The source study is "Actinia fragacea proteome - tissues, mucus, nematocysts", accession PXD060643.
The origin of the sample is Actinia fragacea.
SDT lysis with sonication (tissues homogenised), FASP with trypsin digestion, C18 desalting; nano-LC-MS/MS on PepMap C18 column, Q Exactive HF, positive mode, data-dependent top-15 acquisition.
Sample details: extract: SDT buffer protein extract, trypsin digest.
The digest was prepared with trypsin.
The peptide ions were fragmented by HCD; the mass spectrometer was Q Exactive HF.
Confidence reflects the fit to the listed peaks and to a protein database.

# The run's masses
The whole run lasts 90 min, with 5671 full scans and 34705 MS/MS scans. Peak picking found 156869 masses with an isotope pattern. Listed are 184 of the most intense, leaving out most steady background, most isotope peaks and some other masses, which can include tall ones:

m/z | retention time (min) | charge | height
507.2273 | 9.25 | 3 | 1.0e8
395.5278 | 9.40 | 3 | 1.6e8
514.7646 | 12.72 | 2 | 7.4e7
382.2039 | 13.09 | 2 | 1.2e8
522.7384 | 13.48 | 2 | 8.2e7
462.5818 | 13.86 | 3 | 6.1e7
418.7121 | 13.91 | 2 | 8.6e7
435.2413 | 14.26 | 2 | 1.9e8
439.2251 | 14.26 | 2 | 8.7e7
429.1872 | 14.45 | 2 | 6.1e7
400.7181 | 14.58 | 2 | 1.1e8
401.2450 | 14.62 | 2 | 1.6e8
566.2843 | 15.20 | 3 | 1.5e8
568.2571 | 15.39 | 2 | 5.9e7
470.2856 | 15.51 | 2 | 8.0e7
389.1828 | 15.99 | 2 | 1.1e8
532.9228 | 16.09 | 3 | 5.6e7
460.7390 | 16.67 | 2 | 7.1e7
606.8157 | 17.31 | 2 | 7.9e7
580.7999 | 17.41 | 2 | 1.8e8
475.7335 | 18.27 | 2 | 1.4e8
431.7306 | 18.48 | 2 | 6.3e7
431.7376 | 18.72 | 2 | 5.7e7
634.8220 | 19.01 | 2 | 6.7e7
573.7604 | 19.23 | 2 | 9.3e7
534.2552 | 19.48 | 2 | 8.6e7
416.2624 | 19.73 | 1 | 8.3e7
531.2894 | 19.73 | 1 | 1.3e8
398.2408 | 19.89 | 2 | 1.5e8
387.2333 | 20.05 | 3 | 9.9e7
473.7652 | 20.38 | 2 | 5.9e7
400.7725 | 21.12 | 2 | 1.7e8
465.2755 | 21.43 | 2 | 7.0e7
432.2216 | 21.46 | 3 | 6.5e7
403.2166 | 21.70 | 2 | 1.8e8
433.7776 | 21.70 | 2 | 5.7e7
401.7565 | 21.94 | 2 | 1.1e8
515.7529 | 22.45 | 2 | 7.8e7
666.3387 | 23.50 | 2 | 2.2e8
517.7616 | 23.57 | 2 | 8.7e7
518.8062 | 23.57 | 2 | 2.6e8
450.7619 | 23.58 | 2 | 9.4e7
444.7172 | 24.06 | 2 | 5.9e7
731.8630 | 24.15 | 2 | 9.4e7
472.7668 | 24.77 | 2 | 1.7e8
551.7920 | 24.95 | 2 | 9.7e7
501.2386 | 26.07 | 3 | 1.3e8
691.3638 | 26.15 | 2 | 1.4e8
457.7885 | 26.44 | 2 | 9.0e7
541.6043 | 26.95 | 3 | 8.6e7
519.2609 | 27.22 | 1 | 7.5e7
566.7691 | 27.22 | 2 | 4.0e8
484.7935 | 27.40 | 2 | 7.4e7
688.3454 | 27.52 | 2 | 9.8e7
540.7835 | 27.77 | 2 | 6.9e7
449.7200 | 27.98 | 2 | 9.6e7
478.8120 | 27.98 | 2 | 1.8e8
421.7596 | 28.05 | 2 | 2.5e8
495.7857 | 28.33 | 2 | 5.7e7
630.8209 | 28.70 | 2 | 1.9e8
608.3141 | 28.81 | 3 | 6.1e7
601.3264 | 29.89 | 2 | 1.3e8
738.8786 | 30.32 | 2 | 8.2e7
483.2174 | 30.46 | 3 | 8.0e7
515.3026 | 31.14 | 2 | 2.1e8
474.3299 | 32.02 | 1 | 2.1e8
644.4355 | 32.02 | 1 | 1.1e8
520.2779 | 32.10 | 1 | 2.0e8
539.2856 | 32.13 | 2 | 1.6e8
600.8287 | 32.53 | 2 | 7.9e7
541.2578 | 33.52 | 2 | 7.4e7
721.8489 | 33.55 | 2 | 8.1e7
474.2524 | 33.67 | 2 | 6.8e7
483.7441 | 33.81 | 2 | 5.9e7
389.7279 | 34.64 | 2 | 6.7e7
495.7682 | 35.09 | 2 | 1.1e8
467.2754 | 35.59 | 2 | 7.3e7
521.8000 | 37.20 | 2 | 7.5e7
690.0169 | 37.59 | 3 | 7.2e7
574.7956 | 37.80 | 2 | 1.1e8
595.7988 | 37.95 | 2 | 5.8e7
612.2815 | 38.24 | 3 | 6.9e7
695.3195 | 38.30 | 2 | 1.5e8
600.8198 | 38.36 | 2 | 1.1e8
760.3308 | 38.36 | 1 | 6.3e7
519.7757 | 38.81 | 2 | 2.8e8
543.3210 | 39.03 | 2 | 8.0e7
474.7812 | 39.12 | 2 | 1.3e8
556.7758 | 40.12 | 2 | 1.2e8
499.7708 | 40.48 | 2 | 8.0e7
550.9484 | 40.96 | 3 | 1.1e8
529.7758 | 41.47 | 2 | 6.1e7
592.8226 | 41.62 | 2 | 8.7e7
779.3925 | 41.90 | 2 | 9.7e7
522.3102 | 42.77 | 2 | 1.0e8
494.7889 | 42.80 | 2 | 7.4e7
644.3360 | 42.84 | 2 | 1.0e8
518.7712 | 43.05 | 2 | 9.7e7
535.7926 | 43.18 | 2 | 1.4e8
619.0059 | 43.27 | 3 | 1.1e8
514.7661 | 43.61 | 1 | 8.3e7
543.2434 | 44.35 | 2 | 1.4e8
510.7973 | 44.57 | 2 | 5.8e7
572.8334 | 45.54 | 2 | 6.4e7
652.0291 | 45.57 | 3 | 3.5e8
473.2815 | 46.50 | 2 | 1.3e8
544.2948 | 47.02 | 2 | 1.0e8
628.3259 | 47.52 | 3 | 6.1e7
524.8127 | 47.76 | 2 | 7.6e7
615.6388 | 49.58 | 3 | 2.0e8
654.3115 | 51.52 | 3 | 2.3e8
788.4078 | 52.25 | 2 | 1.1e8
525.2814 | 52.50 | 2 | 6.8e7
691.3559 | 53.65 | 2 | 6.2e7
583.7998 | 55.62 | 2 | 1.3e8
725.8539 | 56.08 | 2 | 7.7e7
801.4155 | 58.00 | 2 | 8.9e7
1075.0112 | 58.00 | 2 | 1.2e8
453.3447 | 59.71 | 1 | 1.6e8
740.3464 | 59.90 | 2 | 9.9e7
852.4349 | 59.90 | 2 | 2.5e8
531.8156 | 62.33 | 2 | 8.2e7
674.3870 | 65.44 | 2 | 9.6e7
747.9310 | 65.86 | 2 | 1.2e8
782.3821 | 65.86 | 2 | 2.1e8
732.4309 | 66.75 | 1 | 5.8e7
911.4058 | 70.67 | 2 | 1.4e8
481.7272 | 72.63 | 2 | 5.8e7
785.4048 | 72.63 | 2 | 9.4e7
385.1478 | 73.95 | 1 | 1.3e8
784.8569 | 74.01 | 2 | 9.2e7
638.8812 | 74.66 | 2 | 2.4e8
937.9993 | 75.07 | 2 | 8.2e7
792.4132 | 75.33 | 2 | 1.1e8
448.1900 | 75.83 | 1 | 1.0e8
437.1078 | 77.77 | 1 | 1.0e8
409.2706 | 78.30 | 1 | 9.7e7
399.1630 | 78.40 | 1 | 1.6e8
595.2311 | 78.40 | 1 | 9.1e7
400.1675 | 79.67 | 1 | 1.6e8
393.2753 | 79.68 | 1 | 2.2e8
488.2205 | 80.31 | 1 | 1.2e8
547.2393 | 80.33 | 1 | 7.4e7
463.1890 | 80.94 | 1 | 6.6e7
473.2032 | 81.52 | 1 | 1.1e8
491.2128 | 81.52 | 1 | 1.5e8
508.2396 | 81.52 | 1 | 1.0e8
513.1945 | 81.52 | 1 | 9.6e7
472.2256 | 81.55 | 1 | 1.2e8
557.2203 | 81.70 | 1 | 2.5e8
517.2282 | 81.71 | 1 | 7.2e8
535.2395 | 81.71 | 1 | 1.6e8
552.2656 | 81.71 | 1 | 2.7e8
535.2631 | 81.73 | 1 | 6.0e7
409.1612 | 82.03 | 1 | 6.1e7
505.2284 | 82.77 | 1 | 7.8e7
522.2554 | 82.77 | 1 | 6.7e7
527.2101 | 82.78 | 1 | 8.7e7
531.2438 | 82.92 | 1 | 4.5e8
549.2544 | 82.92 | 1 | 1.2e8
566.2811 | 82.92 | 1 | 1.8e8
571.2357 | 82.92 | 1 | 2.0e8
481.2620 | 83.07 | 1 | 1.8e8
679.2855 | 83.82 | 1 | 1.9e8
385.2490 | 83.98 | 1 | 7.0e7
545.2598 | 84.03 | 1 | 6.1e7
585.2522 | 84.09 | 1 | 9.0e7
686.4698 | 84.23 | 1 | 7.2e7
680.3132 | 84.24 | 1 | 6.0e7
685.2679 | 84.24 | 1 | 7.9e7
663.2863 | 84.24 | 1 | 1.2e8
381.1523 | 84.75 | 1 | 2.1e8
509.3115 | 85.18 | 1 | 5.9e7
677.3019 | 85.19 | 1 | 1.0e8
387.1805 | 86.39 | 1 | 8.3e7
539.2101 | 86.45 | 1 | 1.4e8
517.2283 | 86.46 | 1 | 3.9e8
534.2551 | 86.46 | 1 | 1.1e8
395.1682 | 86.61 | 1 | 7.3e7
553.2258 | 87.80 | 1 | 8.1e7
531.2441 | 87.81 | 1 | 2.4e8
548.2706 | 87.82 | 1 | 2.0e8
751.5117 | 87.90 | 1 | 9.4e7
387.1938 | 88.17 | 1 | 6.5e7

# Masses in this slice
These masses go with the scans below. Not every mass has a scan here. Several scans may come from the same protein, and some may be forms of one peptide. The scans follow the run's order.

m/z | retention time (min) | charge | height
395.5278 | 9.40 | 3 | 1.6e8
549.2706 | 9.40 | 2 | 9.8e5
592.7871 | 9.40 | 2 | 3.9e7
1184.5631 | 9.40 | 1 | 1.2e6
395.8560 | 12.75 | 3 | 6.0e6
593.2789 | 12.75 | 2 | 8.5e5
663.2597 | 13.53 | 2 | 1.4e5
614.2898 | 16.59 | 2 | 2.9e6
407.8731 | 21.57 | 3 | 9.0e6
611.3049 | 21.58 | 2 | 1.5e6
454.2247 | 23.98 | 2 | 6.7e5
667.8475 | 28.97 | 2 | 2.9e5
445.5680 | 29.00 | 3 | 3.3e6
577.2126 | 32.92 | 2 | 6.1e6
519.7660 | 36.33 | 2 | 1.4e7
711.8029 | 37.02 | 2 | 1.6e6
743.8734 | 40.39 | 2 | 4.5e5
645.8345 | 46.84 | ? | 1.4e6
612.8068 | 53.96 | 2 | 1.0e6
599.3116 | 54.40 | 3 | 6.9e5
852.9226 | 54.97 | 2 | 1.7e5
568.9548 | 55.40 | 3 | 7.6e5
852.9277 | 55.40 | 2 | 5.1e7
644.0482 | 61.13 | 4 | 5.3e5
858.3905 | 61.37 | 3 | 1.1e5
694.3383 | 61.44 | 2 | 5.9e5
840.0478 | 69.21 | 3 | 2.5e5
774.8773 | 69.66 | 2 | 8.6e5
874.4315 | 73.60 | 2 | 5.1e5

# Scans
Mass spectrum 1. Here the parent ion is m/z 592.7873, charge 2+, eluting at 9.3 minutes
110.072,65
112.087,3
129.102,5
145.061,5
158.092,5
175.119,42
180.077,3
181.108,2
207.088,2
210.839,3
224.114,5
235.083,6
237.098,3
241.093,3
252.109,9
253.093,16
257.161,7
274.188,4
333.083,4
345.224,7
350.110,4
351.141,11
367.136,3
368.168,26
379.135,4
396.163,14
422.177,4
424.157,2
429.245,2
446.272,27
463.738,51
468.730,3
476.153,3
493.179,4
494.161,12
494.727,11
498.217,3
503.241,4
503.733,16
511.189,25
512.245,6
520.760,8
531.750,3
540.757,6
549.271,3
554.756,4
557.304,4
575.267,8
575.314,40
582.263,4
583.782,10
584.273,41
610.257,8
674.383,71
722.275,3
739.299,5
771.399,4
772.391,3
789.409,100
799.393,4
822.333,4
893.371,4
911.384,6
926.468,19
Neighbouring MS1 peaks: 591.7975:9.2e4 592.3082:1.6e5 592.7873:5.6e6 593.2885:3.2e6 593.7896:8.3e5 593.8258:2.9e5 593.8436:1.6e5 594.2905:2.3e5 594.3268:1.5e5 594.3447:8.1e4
Explained peaks: y1 at 175.119 | y2 at 274.188 | y3 at 345.224 | y4 at 446.272 | y5 at 575.314 | y6 at 674.383 | y7 at 789.409 | y8 at 926.468 | y8²⁺ at 463.738 | y9²⁺ at 520.760 | y10²⁺ at 549.271 | b2 at 145.061 | b4 at 396.163 | b5 at 511.189 | b6 at 610.257 | b7 at 739.299 | b9 at 911.384 | y1-NH3 at 158.092 | y2-NH3 at 257.161 | y4-NH3 at 429.245 | y5-H2O at 557.304 | y7-H2O at 771.399 | y7-NH3 at 772.391 | y9-NH3²⁺ at 512.245 | y10-NH3²⁺ at 540.757 | b3-H2O at 241.093 | b4-NH3 at 379.135 | b5-H2O at 493.179 | b5-NH3 at 494.161 | b7-NH3 at 722.275 | b8-H2O at 822.333 | b9-H2O at 893.371 | a4 at 368.168 | a6 at 582.263 | precursor-H2O²⁺ at 583.782 | precursor-NH3²⁺ at 584.273 | internal-NH-CO at 224.114 | internal-NH at 252.109 | internal-HD at 253.093 | internal-NHD at 367.136 | internal-GNHD at 424.157 | immonium H at 110.072 | immonium R-NH3 at 112.087
Best hit: SGNHDVETAVR (99%)

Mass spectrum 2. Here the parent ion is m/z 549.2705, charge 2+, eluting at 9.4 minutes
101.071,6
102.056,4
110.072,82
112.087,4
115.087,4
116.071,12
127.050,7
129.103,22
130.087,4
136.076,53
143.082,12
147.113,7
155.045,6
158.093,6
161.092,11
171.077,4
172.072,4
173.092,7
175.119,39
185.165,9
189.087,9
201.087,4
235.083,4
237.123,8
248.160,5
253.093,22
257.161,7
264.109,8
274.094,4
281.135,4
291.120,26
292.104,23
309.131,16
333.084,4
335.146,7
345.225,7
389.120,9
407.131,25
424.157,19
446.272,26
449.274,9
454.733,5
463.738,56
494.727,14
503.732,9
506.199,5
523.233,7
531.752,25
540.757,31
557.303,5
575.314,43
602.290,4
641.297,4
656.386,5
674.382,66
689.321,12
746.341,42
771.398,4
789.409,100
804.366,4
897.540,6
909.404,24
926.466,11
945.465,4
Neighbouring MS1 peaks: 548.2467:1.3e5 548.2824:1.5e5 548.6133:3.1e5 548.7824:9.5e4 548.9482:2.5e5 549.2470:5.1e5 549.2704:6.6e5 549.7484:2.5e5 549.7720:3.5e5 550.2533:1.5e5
Against scan 1, this peptide measures about 87.03 Da lighter. The two peak together, so the shorter may have broken off the longer in the ion source. Shared peaks include scan 1's y1, y3, y4, y5, y6, y7, y8 and y8²⁺. Moved by the same mass: that scan's b4 to 309.131 (b3 here), b5 to 424.157 (b4 here).
Explained peaks: y1 at 175.119 | y3 at 345.225 | y4 at 446.272 | y5 at 575.314 | y6 at 674.382 | y7 at 789.409 | y8 at 926.466 | y8²⁺ at 463.738 | b2 at 172.072 | b3 at 309.131 | b4 at 424.157 | y1-NH3 at 158.093 | y2-NH3 at 257.161 | y5-H2O at 557.303 | y7-H2O at 771.398 | y8-H2O²⁺ at 454.733 | b2-NH3 at 155.045 | b3-H2O at 291.120 | b3-NH3 at 292.104 | b4-NH3 at 407.131 | b5-NH3 at 506.199 | a3 at 281.135 | precursor-NH3²⁺ at 540.757 | internal-TA at 173.092 | internal-HD at 253.093 | immonium E at 102.056 | immonium H at 110.072 | immonium R-NH3 at 112.087
Best hit: GNHDVETAVR (99%)

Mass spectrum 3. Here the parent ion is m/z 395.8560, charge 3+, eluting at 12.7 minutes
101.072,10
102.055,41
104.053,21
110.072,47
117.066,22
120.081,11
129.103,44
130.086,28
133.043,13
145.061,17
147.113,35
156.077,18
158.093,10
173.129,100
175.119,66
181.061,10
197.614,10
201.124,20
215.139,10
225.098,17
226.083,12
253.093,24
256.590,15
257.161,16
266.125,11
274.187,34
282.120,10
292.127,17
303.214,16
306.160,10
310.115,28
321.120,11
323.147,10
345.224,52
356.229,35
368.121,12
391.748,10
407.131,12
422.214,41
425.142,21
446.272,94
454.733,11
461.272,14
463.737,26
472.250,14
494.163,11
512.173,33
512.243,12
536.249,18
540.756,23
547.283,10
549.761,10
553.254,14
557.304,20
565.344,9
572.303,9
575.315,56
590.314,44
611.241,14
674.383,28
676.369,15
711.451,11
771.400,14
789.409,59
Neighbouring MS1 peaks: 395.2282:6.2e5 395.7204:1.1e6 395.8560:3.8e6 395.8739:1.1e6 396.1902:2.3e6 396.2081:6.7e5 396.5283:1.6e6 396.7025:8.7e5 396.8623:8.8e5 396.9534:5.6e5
Compared with scan 1, the neutral mass is about 0.99 Da heavier. Shared peaks include scan 1's y1, y2, y3, y4, y5, y6, y7 and y8²⁺. Moved by the same mass, divided by the ion's charge: scan 1's b5 to 512.173, b6 to 611.241, y10²⁺ to 549.761.
Explained peaks: y1 at 175.119 | y2 at 274.187 | y3 at 345.224 | y4 at 446.272 | y5 at 575.315 | y6 at 674.383 | y7 at 789.409 | y8²⁺ at 463.737 | y10²⁺ at 549.761 | b2 at 145.061 | b5 at 512.173 | b5²⁺ at 256.590 | b6 at 611.241 | y1-NH3 at 158.093 | y2-NH3 at 257.161 | y5-H2O at 557.304 | y7-H2O at 771.400 | y8-H2O²⁺ at 454.733 | y9-H2O²⁺ at 512.243 | y10-H2O²⁺ at 540.756 | b5-H2O at 494.163 | a2 at 117.066 | internal-N[Deamidated]H-CO at 225.098 | internal-N[Deamidated]H at 253.093 | internal-GN[Deamidated]H at 310.115 | internal-N[Deamidated]HD at 368.121 | internal-GN[Deamidated]HD at 425.142 | immonium E at 102.055 | immonium H at 110.072
Best hit: SGN[Deamidated]HDVETAVR (98%)

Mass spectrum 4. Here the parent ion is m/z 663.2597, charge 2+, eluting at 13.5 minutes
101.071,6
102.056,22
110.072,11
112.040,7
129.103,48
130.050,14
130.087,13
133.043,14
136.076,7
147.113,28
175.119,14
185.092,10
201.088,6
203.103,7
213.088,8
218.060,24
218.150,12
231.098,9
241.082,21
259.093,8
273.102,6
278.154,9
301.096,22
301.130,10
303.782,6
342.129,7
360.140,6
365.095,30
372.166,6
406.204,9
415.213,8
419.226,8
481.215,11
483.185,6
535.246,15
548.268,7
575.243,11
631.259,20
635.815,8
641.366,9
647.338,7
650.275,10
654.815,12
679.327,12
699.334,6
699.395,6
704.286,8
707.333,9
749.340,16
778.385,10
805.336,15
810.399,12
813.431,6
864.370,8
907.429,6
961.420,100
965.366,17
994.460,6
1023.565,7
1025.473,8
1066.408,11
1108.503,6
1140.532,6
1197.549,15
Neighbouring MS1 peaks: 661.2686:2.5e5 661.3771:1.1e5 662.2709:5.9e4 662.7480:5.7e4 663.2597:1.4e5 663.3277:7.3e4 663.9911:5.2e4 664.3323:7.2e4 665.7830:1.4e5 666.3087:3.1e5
Explained peaks: y1 at 175.119 | y4 at 406.204 | y5 at 535.246 | y6 at 650.275 | y7 at 749.340 | y8 at 864.370 | y9 at 961.420 | y9²⁺ at 481.215 | b2 at 218.060 | b3 at 365.095 | b3-CH4SO at 301.096 | a1 at 133.043 | precursor-CH4SO²⁺ at 631.259 | immonium E at 102.056
Best hit: C[Carbamidomethyl]GM[Oxidation]PDVDESGSR (99%)

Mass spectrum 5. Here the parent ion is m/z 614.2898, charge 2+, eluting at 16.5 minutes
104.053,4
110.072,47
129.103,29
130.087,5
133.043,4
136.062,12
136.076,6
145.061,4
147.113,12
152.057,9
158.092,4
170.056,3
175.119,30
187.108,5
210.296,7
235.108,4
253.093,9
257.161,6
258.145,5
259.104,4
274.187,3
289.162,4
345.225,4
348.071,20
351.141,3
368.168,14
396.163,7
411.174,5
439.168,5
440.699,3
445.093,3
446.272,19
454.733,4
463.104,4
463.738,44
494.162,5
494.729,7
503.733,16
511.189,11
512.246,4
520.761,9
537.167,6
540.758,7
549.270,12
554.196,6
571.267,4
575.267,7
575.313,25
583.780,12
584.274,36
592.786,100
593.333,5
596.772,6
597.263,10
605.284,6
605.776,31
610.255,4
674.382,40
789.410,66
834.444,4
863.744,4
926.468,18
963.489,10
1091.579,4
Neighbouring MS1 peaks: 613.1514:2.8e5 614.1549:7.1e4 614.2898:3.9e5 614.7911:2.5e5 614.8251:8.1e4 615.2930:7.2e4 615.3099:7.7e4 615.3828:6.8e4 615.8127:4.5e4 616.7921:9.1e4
Against scan 1, the neutral mass is about 43.01 Da heavier. The peaks in common include that scan's y4, y5, y6, y7, y8, y8²⁺, y9²⁺ and y10²⁺. Shifted by that mass: that scan's b4 to 439.168, b5 to 554.196.
Explained peaks: y1 at 175.119 | y2 at 274.187 | y3 at 345.225 | y4 at 446.272 | y5 at 575.313 | y6 at 674.382 | y7 at 789.410 | y8 at 926.468 | y8²⁺ at 463.738 | y9²⁺ at 520.761 | y10²⁺ at 549.270 | b4 at 439.168 | b5 at 554.196 | y1-NH3 at 158.092 | y2-NH3 at 257.161 | y8-H2O²⁺ at 454.733 | y9-NH3²⁺ at 512.246 | y10-NH3²⁺ at 540.758 | b2-H2O at 170.056 | b5-NH3 at 537.167 | a4 at 411.174 | precursor-H2O²⁺ at 605.284 | precursor-NH3²⁺ at 605.776 | internal-HD at 253.093 | immonium H at 110.072
Best hit: [Carbamyl]-SGNHDVETAVR (90%)

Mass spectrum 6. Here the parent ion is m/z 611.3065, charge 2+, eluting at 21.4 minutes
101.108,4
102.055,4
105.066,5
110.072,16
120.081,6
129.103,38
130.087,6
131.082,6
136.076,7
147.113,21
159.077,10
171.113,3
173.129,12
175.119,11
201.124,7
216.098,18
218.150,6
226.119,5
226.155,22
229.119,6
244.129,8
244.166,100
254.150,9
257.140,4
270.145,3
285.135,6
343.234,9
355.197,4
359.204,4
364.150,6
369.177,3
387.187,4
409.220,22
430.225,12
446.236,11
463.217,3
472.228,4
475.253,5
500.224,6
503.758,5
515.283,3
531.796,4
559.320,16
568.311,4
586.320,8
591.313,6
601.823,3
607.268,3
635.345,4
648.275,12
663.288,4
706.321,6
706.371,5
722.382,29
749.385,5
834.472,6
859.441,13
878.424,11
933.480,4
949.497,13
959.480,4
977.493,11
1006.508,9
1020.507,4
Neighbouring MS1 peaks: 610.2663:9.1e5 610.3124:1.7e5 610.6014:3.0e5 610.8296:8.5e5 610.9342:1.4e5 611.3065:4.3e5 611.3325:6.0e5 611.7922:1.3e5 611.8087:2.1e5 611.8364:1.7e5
Explained peaks: y1 at 175.119 | y3 at 359.204 | y4 at 446.236 | y5 at 559.320 | y6 at 722.382 | y7 at 859.441 | y7²⁺ at 430.225 | y8 at 1006.508 | y8²⁺ at 503.758 | b2 at 216.098 | b4 at 500.224 | b5 at 663.288 | a4 at 472.228 | immonium H at 110.072 | immonium F at 120.081 | immonium Y at 136.076
Best hit: SQFHYISPSR (99%)

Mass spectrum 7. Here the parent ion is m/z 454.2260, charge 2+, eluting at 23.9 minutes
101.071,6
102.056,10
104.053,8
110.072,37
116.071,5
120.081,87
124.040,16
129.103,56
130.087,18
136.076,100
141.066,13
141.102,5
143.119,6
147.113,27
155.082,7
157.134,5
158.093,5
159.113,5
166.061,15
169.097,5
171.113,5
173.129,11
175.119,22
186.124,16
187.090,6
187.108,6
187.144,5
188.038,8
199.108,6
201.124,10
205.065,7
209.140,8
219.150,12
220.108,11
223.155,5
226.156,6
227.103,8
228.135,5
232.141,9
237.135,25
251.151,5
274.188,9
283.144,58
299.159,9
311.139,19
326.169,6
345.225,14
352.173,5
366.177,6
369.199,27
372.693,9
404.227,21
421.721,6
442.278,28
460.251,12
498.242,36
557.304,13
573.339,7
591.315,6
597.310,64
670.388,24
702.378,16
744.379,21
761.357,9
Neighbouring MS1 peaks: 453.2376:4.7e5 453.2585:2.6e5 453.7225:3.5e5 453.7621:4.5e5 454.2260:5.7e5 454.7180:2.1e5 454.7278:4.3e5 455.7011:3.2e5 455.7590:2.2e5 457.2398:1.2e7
Explained peaks: y1 at 175.119 | y2 at 232.141 | y3 at 369.199 | y4 at 498.242 | y5 at 597.310 | y5²⁺ at 299.159 | y6 at 744.379 | y6²⁺ at 372.693 | b2 at 311.139 | y1-NH3 at 158.093 | y3-NH3 at 352.173 | a2 at 283.144 | internal-VEH at 366.177 | immonium E at 102.056 | immonium H at 110.072 | immonium F at 120.081 | immonium Y at 136.076
Best hit: YFVEHGR (99%)

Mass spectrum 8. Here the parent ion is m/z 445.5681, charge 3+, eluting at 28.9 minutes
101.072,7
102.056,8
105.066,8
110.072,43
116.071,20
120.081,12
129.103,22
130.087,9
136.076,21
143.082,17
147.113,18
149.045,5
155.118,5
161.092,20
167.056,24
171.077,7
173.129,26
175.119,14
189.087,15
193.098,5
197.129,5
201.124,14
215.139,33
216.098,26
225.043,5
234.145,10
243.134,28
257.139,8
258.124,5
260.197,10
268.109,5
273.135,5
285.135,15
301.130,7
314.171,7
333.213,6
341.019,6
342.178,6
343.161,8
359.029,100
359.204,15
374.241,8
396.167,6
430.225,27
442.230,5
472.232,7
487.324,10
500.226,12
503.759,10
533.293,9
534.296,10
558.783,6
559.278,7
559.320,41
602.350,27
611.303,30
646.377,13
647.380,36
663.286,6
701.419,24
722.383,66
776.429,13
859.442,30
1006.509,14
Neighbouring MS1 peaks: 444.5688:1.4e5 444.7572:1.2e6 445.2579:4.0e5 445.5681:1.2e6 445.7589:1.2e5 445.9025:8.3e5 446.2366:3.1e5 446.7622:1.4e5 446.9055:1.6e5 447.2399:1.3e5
Against scan 6, this peptide measures about 113.08 Da heavier. Recurring here: scan 6's y1, y3, y5, y6, y7, y7²⁺, y8 and y8²⁺.
Explained peaks: y1 at 175.119 | y3 at 359.204 | y5 at 559.320 | y6 at 722.383 | y7 at 859.442 | y7²⁺ at 430.225 | y8 at 1006.509 | y8²⁺ at 503.759 | y10²⁺ at 611.303 | b2 at 201.124 | y3-NH3 at 342.178 | y9-H2O²⁺ at 558.783 | y9-NH3²⁺ at 559.278 | a2 at 173.129 | internal-SQFH at 500.226 | immonium Q at 101.072 | immonium H at 110.072 | immonium F at 120.081 | immonium Y at 136.076
Best hit: LSQFHYISPSR (99%)

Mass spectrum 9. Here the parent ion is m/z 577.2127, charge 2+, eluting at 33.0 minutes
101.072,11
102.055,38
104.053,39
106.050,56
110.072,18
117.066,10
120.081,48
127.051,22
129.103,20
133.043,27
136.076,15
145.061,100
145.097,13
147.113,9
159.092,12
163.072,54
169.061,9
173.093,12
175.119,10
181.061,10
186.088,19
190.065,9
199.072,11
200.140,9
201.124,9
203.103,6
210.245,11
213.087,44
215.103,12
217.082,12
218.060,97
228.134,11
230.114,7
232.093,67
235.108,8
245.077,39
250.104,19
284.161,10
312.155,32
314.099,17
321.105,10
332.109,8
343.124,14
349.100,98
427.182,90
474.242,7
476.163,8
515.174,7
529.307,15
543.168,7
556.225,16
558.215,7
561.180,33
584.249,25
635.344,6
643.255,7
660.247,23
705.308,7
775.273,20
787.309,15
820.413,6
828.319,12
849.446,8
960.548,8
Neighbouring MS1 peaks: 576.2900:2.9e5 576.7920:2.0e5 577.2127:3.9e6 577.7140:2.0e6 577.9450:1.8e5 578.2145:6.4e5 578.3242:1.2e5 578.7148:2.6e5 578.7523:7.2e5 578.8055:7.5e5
Explained peaks: y1 at 106.050 | y2 at 163.072 | y3 at 250.104 | b2 at 218.060 | b3 at 349.100 | b5 at 561.180 | b6 at 660.247 | b7 at 775.273 | y2-H2O at 145.061 | y3-H2O at 232.093 | y5-H2O at 476.163 | y8-H2O at 787.309 | b5-H2O at 543.168 | a1 at 133.043 | a2 at 190.065 | a3 at 321.105 | internal-ES-H2O at 199.072 | internal-PD at 213.087 | internal-DV at 215.103 | internal-ES at 217.082 | internal-DE at 245.077 | internal-PDV at 312.155 | internal-DES-H2O at 314.099 | internal-DES at 332.109 | internal-PDVD at 427.182 | internal-PDVDE at 556.225 | internal-PDVDES at 643.255 | immonium E at 102.055 | immonium M at 104.053
Best hit: C[Carbamidomethyl]GMPDVDESGS (99%)

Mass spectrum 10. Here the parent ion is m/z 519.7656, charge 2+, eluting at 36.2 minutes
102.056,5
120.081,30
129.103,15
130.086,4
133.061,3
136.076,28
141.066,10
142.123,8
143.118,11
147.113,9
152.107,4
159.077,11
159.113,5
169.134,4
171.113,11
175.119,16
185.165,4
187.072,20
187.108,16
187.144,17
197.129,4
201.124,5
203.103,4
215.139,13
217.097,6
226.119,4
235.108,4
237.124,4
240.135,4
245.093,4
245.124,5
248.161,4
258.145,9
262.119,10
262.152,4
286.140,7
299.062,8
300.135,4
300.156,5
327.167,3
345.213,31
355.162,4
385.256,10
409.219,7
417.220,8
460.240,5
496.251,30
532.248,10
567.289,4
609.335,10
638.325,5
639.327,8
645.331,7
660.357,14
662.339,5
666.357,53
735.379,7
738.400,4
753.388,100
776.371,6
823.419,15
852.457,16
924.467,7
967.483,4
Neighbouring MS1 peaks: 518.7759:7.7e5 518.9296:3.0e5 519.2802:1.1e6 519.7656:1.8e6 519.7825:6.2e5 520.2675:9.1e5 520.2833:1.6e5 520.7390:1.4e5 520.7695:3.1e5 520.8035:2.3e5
Explained peaks: y1 at 175.119 | y2 at 262.152 | y3 at 409.219 | y4 at 496.251 | y5 at 609.335 | y6 at 666.357 | y7 at 753.388 | y8 at 852.457 | y9 at 967.483 | b2 at 187.072 | b3 at 286.140 | y2-NH3 at 245.124 | y7-H2O at 735.379 | b4-H2O at 355.162 | a2 at 159.077 | a3 at 258.145 | internal-GL-CO at 143.118 | internal-VS-CO at 159.113 | internal-GL at 171.113 | internal-VS at 187.108 | internal-LS at 201.124 | internal-SF-H2O at 217.097 | internal-SF at 235.108 | immonium F at 120.081
Best hit: ADVSGLSFSR (99%)

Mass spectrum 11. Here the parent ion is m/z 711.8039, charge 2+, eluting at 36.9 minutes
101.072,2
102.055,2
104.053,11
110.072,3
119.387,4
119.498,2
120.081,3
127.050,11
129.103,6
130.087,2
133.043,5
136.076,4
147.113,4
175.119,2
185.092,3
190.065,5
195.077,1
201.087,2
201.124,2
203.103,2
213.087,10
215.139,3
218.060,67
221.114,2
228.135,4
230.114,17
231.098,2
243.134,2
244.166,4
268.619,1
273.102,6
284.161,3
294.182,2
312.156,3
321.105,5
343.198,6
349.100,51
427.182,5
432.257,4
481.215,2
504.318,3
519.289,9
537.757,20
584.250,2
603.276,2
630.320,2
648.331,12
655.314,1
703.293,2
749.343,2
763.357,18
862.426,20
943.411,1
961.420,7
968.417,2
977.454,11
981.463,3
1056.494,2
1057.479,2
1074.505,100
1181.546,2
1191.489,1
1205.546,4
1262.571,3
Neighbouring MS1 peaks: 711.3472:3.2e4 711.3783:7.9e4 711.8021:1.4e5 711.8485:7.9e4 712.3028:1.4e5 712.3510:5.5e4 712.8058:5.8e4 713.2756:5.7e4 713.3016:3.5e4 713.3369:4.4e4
Compared with scan 9, the neutral mass is about 269.18 Da heavier. Recurring here: scan 9's b2 and b3. Moved by the same mass: that scan's y2 to 432.257 (y4 here), y3 to 519.289 (y5 here).
Explained peaks: y4 at 432.257 | y5 at 519.289 | y6 at 648.331 | y7 at 763.357 | y8 at 862.426 | y9 at 977.454 | y10 at 1074.505 | y10²⁺ at 537.757 | y11 at 1205.546 | y11²⁺ at 603.276 | y12 at 1262.571 | b2 at 218.060 | b3 at 349.100 | y6-H2O at 630.320 | y10-H2O at 1056.494 | y10-NH3 at 1057.479 | a1 at 133.043 | a2 at 190.065 | a3 at 321.105 | precursor-NH3²⁺ at 703.293 | internal-PD-CO at 185.092 | internal-PD at 213.087 | internal-PDV at 312.156 | internal-PDVD at 427.182 | immonium E at 102.055 | immonium M at 104.053
Best hit: C[Carbamidomethyl]GMPDVDESGSRI (99%)

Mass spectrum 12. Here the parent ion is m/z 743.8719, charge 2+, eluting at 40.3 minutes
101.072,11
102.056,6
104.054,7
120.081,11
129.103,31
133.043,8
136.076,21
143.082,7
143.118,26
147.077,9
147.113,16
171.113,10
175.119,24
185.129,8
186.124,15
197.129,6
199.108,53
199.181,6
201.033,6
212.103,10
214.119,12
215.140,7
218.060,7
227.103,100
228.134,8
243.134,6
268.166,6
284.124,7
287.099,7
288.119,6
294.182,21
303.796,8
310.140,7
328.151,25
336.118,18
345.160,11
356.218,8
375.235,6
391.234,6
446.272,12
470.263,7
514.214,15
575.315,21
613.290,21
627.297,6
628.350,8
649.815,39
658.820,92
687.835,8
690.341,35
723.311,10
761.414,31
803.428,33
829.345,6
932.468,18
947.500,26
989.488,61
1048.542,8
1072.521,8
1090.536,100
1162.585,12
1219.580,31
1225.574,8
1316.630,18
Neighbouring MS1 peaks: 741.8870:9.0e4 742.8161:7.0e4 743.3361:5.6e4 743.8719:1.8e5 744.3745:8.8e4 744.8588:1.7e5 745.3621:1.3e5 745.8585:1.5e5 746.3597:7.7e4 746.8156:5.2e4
Explained peaks: y1 at 175.119 | y3 at 375.235 | y4 at 446.272 | y5 at 575.315 | y6 at 690.341 | y7 at 803.428 | y8 at 932.468 | y9 at 989.488 | y10 at 1090.536 | y11 at 1219.580 | y12 at 1316.630 | y12²⁺ at 658.820 | b2 at 171.113 | b3 at 268.166 | y10-H2O at 1072.521 | y12-H2O²⁺ at 649.815 | a2 at 143.118 | internal-PE-CO at 199.108 | internal-EI-CO at 215.140 | internal-PE at 227.103 | internal-EI at 243.134 | internal-ETG at 288.119 | internal-PET-H2O at 310.140 | internal-PET at 328.151 | internal-PETGE at 514.214 | internal-PETGEI at 627.297 | immonium E at 102.056
Best hit: GLPETGEIDEATVR (99%)

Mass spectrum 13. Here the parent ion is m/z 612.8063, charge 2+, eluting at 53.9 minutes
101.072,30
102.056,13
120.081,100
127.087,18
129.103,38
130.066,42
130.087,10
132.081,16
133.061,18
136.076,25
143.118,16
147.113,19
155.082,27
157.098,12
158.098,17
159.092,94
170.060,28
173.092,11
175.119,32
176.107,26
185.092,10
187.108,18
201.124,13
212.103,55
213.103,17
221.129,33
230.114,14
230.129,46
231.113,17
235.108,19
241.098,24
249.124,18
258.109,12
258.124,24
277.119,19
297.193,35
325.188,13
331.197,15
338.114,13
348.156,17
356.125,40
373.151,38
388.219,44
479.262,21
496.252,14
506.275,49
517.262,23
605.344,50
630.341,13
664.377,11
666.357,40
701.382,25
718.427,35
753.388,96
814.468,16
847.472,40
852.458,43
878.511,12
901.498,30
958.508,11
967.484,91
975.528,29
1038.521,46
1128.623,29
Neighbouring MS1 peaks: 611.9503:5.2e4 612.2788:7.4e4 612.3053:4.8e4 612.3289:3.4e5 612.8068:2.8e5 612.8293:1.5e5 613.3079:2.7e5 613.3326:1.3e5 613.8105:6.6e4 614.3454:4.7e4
Relative to scan 10, the neutral mass is about 186.08 Da heavier. The peaks in common include scan 10's y1, y4, y6, y7, y8 and y9. Shifted by that mass: scan 10's b2 to 373.151 (b3 here).
Explained peaks: y1 at 175.119 | y4 at 496.252 | y6 at 666.357 | y7 at 753.388 | y8 at 852.458 | y9 at 967.484 | y10 at 1038.521 | b2 at 258.124 | b3 at 373.151 | a2 at 230.129 | immonium F at 120.081 | immonium W at 159.092
Best hit: WADVSGLSFSR (99%)

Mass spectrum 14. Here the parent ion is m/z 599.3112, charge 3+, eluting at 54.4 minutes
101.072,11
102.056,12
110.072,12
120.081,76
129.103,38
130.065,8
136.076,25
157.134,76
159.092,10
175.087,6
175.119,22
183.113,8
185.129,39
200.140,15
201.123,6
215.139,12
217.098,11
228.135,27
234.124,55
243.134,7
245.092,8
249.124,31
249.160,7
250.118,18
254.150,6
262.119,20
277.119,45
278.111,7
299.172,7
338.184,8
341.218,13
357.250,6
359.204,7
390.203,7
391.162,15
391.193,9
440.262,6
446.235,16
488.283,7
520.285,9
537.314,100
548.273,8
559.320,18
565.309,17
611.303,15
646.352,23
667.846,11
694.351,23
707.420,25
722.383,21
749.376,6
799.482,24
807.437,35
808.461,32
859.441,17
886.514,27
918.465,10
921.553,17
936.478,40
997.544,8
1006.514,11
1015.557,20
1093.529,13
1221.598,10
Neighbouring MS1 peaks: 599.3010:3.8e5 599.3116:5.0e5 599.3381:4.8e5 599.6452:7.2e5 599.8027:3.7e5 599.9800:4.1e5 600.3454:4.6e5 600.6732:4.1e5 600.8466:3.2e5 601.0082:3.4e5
Compared with scan 8, the neutral mass is about 461.23 Da heavier. Recurring here: scan 8's y1, y3, y5, y6, y7, y8 and y10²⁺.
Explained peaks: y1 at 175.119 | y3 at 359.204 | y4 at 446.235 | y5 at 559.320 | y6 at 722.383 | y7 at 859.441 | y8 at 1006.514 | y10 at 1221.598 | y10²⁺ at 611.303 | y11²⁺ at 667.846 | y12²⁺ at 749.376 | b2 at 185.129 | b3 at 299.172 | a2 at 157.134 | immonium Q at 101.072 | immonium H at 110.072 | immonium F at 120.081 | immonium Y at 136.076
Best hit: ALNYLSQFHYISPSR (99%)

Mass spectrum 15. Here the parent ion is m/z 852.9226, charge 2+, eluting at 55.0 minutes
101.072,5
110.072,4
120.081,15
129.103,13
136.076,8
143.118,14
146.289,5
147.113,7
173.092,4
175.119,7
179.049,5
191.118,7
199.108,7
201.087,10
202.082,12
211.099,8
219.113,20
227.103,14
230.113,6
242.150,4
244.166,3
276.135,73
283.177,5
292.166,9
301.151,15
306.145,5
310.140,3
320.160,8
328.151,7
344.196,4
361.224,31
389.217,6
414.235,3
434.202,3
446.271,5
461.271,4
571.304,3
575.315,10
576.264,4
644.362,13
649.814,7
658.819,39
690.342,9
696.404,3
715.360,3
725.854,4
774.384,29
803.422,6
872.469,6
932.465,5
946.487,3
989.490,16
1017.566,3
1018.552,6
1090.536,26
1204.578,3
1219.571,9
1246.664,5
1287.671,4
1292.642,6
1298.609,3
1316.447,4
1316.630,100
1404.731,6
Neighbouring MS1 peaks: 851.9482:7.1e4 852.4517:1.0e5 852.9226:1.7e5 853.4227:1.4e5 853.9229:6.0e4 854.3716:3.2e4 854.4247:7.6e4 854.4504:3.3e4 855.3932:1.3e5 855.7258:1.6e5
Against scan 12, the neutral mass is about 218.10 Da heavier. Recurring here: that scan's y6, y7, y8, y9, y10, y11, y12 and y12²⁺. Moved by the same mass: scan 12's b2 to 389.217 (b4 here).
Explained peaks: y1 at 175.119 | y4 at 446.271 | y5 at 575.315 | y6 at 690.342 | y7 at 803.422 | y8 at 932.465 | y9 at 989.490 | y10 at 1090.536 | y11 at 1219.571 | y12 at 1316.630 | y12²⁺ at 658.819 | y13²⁺ at 715.360 | b2 at 219.113 | b3 at 276.135 | b4 at 389.217 | y12-H2O at 1298.609 | y12-H2O²⁺ at 649.814 | a2 at 191.118 | a4 at 361.224 | internal-AT at 173.092 | internal-PE-CO at 199.108 | internal-EA at 201.087 | internal-PE at 227.103 | internal-AGL at 242.150 | internal-PET-H2O at 310.140 | internal-PET at 328.151 | immonium F at 120.081
Best hit: FAGLPETGEIDEATVR (90%)

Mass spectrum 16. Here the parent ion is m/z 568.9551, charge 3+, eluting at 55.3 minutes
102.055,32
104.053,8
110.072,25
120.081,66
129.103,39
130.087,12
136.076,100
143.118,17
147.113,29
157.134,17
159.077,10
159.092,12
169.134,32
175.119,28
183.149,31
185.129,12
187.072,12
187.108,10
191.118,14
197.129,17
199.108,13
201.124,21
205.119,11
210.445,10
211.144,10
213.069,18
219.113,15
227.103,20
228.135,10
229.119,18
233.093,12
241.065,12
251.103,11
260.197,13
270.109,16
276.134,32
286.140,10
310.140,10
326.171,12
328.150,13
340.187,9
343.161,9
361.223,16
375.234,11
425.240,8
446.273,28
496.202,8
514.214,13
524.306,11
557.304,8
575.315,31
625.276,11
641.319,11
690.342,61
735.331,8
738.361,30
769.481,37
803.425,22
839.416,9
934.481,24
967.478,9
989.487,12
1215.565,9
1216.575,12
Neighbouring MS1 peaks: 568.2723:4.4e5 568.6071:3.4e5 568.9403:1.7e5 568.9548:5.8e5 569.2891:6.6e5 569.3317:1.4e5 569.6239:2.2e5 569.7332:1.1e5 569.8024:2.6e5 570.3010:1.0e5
The same neutral mass as scan 15, at another charge and at about the same time. Recurring here: that scan's b2, b3, y1, y4, y5, y6, y7 and y9.
Explained peaks: y1 at 175.119 | y3 at 375.234 | y4 at 446.273 | y5 at 575.315 | y6 at 690.342 | y7 at 803.425 | y9 at 989.487 | b2 at 219.113 | b3 at 276.134 | y5-H2O at 557.304 | a2 at 191.118 | internal-PET-H2O at 310.140 | internal-PET at 328.150 | internal-LPE at 340.187 | internal-PETGE at 514.214 | immonium E at 102.055 | immonium F at 120.081
Best hit: FAGLPETGEIDEATVR (99%)

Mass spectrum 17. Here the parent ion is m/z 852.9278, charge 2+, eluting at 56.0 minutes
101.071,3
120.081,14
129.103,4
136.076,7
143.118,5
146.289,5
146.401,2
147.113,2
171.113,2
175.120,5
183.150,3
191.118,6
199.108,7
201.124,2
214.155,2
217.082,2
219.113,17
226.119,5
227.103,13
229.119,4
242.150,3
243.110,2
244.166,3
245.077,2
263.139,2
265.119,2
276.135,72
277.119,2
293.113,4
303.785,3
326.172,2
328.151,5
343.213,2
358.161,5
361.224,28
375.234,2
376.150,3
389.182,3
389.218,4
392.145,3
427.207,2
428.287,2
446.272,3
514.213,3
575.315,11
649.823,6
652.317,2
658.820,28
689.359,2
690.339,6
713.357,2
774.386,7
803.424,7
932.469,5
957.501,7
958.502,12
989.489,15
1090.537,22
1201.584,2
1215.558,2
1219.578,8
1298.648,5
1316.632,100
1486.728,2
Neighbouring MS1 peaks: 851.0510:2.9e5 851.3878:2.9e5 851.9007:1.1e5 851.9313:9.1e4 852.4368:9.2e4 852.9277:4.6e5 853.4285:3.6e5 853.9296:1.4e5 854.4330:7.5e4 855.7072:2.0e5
The same neutral mass as scan 16, at another charge. Recurring here: scan 16's b3, y1, y3, y4, y5, y6, y7 and y9.
Explained peaks: y1 at 175.120 | y3 at 375.234 | y4 at 446.272 | y5 at 575.315 | y6 at 690.339 | y7 at 803.424 | y8 at 932.469 | y9 at 989.489 | y10 at 1090.537 | y11 at 1219.578 | y12 at 1316.632 | y12²⁺ at 658.820 | y14 at 1486.728 | b2 at 219.113 | b3 at 276.135 | b4 at 389.218 | a2 at 191.118 | a4 at 361.224 | internal-GL-CO at 143.118 | internal-GL at 171.113 | internal-PE-CO at 199.108 | internal-TV at 201.124 | internal-DE-CO at 217.082 | internal-PE at 227.103 | internal-ID at 229.119 | internal-AGL at 242.150 | internal-DE at 245.077 | internal-PET at 328.151 | internal-EID at 358.161 | internal-PETGE at 514.213 | immonium F at 120.081
Best hit: FAGLPETGEIDEATVR (99%)

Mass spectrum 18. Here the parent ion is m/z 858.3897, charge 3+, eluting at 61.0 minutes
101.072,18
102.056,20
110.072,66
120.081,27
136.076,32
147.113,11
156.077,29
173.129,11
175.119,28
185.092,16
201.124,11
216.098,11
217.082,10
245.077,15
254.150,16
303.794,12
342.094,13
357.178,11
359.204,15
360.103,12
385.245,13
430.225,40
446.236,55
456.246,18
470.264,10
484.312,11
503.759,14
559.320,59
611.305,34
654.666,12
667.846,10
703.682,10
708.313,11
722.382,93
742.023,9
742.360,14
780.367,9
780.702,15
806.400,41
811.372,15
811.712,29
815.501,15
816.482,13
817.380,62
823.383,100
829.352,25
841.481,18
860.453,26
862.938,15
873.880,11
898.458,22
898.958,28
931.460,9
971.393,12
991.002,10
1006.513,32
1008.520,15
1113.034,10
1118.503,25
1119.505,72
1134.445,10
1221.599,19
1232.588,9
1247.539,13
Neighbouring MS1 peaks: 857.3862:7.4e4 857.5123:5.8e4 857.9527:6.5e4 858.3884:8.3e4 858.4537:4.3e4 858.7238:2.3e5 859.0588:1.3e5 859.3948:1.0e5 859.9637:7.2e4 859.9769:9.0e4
Compared with scan 14, the neutral mass is about 777.24 Da heavier. Recurring here: scan 14's y3, y4, y5, y6, y8, y10, y10²⁺ and y11²⁺.
Explained peaks: y1 at 175.119 | y3 at 359.204 | y4 at 446.236 | y5 at 559.320 | y6 at 722.382 | y7²⁺ at 430.225 | y8 at 1006.513 | y8²⁺ at 503.759 | y10 at 1221.599 | y10²⁺ at 611.305 | y11²⁺ at 667.846 | y13²⁺ at 806.400 | y14²⁺ at 862.938 | y15²⁺ at 898.458 | internal-LS-CO at 173.129 | internal-SP at 185.092 | internal-LS at 201.124 | internal-SQ at 216.098 | internal-ES at 217.082 | internal-ED at 245.077 | internal-EDD-H2O at 342.094 | internal-EDD at 360.103 | immonium Q at 101.072 | immonium E at 102.056 | immonium H at 110.072 | immonium F at 120.081 | immonium Y at 136.076 | y15²⁺ isotope at 898.958
Best hit: AEDDESMALNYLSQFHYISPSR (99%)

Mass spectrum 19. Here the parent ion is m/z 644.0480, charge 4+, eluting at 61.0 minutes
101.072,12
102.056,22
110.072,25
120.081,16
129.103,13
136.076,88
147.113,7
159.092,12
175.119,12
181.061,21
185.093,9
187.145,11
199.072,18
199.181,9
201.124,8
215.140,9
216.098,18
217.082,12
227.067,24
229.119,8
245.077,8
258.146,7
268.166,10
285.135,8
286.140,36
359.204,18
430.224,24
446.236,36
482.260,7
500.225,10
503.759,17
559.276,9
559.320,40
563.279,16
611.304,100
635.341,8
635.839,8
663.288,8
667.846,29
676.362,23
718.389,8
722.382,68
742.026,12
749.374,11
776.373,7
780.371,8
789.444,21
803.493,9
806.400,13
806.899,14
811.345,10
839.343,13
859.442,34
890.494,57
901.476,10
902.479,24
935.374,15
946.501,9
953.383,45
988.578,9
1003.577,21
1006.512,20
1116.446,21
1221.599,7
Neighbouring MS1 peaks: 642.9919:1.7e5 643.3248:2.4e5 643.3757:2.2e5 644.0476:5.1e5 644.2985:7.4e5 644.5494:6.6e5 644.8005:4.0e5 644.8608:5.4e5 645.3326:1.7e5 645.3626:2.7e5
The same neutral mass as scan 18, at another charge and at about the same time. Shared peaks include scan 18's y6, y7²⁺, y8, y8²⁺, y10, y10²⁺, y11²⁺ and y13²⁺.
Explained peaks: y1 at 175.119 | y3 at 359.204 | y4 at 446.236 | y5 at 559.320 | y6 at 722.382 | y7 at 859.442 | y7²⁺ at 430.224 | y8 at 1006.512 | y8²⁺ at 503.759 | y10 at 1221.599 | y10²⁺ at 611.304 | y11²⁺ at 667.846 | y12²⁺ at 749.374 | y13²⁺ at 806.400 | y9-NH3²⁺ at 559.276 | internal-SP at 185.093 | internal-ES-H2O at 199.072 | internal-LS at 201.124 | internal-SQ at 216.098 | internal-ES at 217.082 | internal-ED-H2O at 227.067 | internal-ED at 245.077 | internal-FH at 285.135 | internal-SQFH at 500.225 | immonium Q at 101.072 | immonium E at 102.056 | immonium H at 110.072 | immonium F at 120.081 | immonium Y at 136.076 | y13²⁺ isotope at 806.899
Best hit: AEDDESMALNYLSQFHYISPSR (99%)

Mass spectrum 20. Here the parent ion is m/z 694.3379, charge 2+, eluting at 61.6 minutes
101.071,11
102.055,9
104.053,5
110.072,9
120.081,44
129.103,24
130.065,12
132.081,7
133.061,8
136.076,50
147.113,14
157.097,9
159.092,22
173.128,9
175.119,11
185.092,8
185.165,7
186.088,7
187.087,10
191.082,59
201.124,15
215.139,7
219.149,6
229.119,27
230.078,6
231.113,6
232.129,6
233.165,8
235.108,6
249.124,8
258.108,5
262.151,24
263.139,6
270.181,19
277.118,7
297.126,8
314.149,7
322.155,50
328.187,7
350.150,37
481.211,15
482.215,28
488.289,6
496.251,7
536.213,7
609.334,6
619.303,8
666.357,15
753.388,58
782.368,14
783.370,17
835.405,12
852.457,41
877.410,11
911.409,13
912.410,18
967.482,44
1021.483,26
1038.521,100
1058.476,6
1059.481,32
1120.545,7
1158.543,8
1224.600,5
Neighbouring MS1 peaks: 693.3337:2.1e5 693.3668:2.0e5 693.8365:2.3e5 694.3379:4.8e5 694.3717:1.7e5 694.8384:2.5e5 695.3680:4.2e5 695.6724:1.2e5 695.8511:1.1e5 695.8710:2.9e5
Against scan 13, this peptide measures about 163.06 Da heavier. Shared peaks include that scan's y1, y4, y6, y7, y8, y9 and y10. Moved by the same mass: that scan's b3 to 536.213 (b4 here).
Explained peaks: y1 at 175.119 | y2 at 262.151 | y4 at 496.251 | y5 at 609.334 | y6 at 666.357 | y7 at 753.388 | y8 at 852.457 | y9 at 967.482 | y10 at 1038.521 | y11 at 1224.600 | b2 at 350.150 | b4 at 536.213 | a2 at 322.155 | internal-LS-CO at 173.128 | internal-LS at 201.124 | internal-SF at 235.108 | immonium F at 120.081 | immonium Y at 136.076 | immonium W at 159.092
Best hit: YWADVSGLSFSR (99%)

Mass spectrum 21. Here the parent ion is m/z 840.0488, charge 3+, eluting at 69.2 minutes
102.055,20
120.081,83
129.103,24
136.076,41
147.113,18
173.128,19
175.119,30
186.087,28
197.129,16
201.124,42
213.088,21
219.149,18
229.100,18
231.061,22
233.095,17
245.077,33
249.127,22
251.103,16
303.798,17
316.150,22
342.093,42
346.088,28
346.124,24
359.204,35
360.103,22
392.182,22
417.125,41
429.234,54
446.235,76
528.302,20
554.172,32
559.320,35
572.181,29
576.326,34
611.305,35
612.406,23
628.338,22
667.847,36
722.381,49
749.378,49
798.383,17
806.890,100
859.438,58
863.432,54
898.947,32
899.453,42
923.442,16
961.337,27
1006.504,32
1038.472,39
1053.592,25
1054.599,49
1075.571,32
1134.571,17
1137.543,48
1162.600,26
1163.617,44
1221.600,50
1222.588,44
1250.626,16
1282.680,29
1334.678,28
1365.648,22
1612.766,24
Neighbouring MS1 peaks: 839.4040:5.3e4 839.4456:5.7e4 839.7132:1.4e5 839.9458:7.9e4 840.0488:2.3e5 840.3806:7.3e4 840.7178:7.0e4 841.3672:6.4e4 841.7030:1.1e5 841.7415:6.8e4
Against scan 18, this peptide measures about 55.02 Da lighter. Recurring here: scan 18's y3, y4, y5, y6, y8, y10, y10²⁺ and y11²⁺.
Explained peaks: y1 at 175.119 | y3 at 359.204 | y4 at 446.235 | y5 at 559.320 | y6 at 722.381 | y7 at 859.438 | y8 at 1006.504 | y9 at 1134.571 | y10 at 1221.600 | y10²⁺ at 611.305 | y11 at 1334.678 | y11²⁺ at 667.847 | y12²⁺ at 749.378 | b2 at 245.077 | b3 at 360.103 | b3-H2O at 342.093 | a1 at 102.055 | immonium F at 120.081 | immonium Y at 136.076
Best hit: EDDESM[Oxidation]ALNYLSQFHYISPSR (99%)

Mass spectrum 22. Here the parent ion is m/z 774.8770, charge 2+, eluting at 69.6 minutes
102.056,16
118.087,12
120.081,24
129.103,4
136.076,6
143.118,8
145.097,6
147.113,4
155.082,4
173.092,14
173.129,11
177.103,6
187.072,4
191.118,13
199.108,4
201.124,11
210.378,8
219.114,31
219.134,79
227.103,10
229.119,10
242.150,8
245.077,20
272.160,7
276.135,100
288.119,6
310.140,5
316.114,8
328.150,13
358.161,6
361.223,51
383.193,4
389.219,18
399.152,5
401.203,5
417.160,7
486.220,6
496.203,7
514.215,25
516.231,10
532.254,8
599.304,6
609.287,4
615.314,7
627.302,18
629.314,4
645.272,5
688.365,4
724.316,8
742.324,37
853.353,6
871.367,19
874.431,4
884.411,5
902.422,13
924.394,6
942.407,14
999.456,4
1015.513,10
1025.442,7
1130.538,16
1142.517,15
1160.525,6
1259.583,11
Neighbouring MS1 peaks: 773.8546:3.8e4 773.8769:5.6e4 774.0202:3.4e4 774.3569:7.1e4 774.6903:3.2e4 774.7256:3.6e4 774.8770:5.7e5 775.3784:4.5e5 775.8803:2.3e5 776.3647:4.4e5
Compared with scan 15, this peptide measures about 156.09 Da lighter. Shared peaks include scan 15's b2, b3 and b4. Shifted by that mass: that scan's y12 to 1160.525 (y11 here).
Explained peaks: y1 at 118.087 | y2 at 219.134 | y11 at 1160.525 | b2 at 219.114 | b3 at 276.135 | b4 at 389.219 | b6 at 615.314 | b9 at 902.422 | b10 at 1015.513 | b11 at 1130.538 | b12 at 1259.583 | y2-H2O at 201.124 | y3-H2O at 272.160 | y4-H2O at 401.203 | y5-H2O at 516.231 | y6-H2O at 629.314 | y11-H2O at 1142.517 | b9-H2O at 884.411 | a2 at 191.118 | a4 at 361.223 | a9 at 874.431 | internal-AT-CO at 145.097 | internal-AT-H2O at 155.082 | internal-AT at 173.092 | internal-GE at 187.072 | internal-PE-CO at 199.108 | internal-PE at 227.103 | internal-ID at 229.119 | internal-AGL at 242.150 | internal-DE at 245.077 | internal-ETG at 288.119 | internal-PET-H2O at 310.140 | internal-DEA at 316.114 | internal-PET at 328.150 | internal-EID at 358.161 | internal-ETGE at 417.160 | internal-PETGE at 514.215 | internal-PETGEI at 627.302 | immonium E at 102.056 | immonium F at 120.081
Best hit: FAGLPETGEIDEATV (99%)

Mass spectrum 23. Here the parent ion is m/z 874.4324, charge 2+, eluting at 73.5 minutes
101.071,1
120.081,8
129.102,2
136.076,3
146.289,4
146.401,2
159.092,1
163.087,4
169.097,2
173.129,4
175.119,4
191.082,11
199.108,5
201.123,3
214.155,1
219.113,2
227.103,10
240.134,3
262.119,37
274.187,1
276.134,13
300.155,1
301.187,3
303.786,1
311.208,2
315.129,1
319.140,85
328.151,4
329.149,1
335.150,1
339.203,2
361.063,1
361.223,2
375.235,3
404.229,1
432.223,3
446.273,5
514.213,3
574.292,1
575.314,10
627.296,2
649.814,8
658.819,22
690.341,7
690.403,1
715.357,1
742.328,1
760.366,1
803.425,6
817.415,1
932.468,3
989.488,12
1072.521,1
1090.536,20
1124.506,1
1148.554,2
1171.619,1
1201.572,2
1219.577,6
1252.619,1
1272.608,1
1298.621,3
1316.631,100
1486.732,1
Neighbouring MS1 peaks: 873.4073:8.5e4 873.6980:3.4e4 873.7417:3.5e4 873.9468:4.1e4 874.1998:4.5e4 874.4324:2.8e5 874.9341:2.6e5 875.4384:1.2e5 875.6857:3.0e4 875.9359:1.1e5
Compared with scan 16, this peptide measures about 43.01 Da heavier. Recurring here: scan 16's y1, y3, y4, y5, y6, y7 and y9. Shifted by that mass: that scan's b2 to 262.119, b3 to 319.140.
Explained peaks: y1 at 175.119 | y2 at 274.187 | y3 at 375.235 | y4 at 446.273 | y5 at 575.314 | y6 at 690.341 | y7 at 803.425 | y8 at 932.468 | y9 at 989.488 | y10 at 1090.536 | y11 at 1219.577 | y12 at 1316.631 | y12²⁺ at 658.819 | y13²⁺ at 715.357 | y14 at 1486.732 | b1 at 191.082 | b2 at 262.119 | b3 at 319.140 | b4 at 432.223 | y10-H2O at 1072.521 | y11-H2O at 1201.572 | y12-H2O at 1298.621 | y12-H2O²⁺ at 649.814 | a1 at 163.087 | a4 at 404.229 | internal-TV-CO at 173.129 | internal-PE-CO at 199.108 | internal-TV at 201.123 | internal-PE at 227.103 | internal-GEI at 300.155 | internal-PET at 328.151 | internal-AGLP at 339.203 | internal-PETGE at 514.213 | internal-PETGEI at 627.296 | immonium F at 120.081
Best hit: [Carbamyl]-FAGLPETGEIDEATVR (90%)

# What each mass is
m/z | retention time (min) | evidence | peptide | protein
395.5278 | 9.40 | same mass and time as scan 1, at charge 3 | SGNHDVETAVR | Hatching enzyme-like (A0A6P8HNG7)
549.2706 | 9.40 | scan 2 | GNHDVETAVR | Hatching enzyme-like (A0A6P8HNG7)
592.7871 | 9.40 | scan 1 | SGNHDVETAVR | Hatching enzyme-like (A0A6P8HNG7)
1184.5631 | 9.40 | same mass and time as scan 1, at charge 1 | SGNHDVETAVR | Hatching enzyme-like (A0A6P8HNG7)
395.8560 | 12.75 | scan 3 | SGN[Deamidated]HDVETAVR | Hatching enzyme-like (A0A6P8HNG7)
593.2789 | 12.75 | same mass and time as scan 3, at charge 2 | SGN[Deamidated]HDVETAVR | Hatching enzyme-like (A0A6P8HNG7)
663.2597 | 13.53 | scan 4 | C[Carbamidomethyl]GM[Oxidation]PDVDESGSR | a variant or close relative of Hatching enzyme-like (A0A6P8HNG7)
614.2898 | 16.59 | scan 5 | [Carbamyl]-SGNHDVETAVR | Hatching enzyme-like (A0A6P8HNG7)
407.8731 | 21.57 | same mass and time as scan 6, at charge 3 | SQFHYISPSR | Hatching enzyme-like (A0A6P8HNG7)
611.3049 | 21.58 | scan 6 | SQFHYISPSR | Hatching enzyme-like (A0A6P8HNG7)
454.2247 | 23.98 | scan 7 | YFVEHGR | Hatching enzyme-like (A0A6P8HNG7)
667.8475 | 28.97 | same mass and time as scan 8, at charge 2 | LSQFHYISPSR | Hatching enzyme-like (A0A6P8HNG7)
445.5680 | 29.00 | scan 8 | LSQFHYISPSR | Hatching enzyme-like (A0A6P8HNG7)
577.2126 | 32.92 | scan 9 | C[Carbamidomethyl]GMPDVDESGS | a variant or close relative of Hatching enzyme-like (A0A6P8HNG7)
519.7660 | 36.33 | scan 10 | ADVSGLSFSR | Hatching enzyme-like (A0A6P8HNG7)
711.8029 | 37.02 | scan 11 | C[Carbamidomethyl]GMPDVDESGSRI | a variant or close relative of Hatching enzyme-like (A0A6P8HNG7)
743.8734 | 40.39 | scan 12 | GLPETGEIDEATVR | Hatching enzyme-like (A0A6P8HNG7)
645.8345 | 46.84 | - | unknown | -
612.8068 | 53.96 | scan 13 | WADVSGLSFSR | Hatching enzyme-like (A0A6P8HNG7)
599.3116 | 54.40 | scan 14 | ALNYLSQFHYISPSR | Hatching enzyme-like (A0A6P8HNG7)
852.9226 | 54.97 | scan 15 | FAGLPETGEIDEATVR | Hatching enzyme-like (A0A6P8HNG7)
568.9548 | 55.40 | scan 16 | FAGLPETGEIDEATVR | Hatching enzyme-like (A0A6P8HNG7)
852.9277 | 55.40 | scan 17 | FAGLPETGEIDEATVR | Hatching enzyme-like (A0A6P8HNG7)
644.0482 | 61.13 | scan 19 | AEDDESMALNYLSQFHYISPSR | Hatching enzyme-like (A0A6P8HNG7)
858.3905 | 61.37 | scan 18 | AEDDESMALNYLSQFHYISPSR | Hatching enzyme-like (A0A6P8HNG7)
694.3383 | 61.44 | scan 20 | YWADVSGLSFSR | Hatching enzyme-like (A0A6P8HNG7)
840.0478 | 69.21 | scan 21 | EDDESM[Oxidation]ALNYLSQFHYISPSR | Hatching enzyme-like (A0A6P8HNG7)
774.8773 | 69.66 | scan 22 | FAGLPETGEIDEATV | Hatching enzyme-like (A0A6P8HNG7)
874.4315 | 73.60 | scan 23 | [Carbamyl]-FAGLPETGEIDEATVR | Hatching enzyme-like (A0A6P8HNG7)

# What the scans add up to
- Scans 1, 2, 3, 4, 5, 6, 7, 8, 9, 10, 11, 12, 13, 14, 15, 16, 17, 18, 19, 20, 21, 22 and 23: 17 peptides of Hatching enzyme-like (LOC116291179, A0A6P8HNG7, Actinia tenebrosa) or of its close relatives.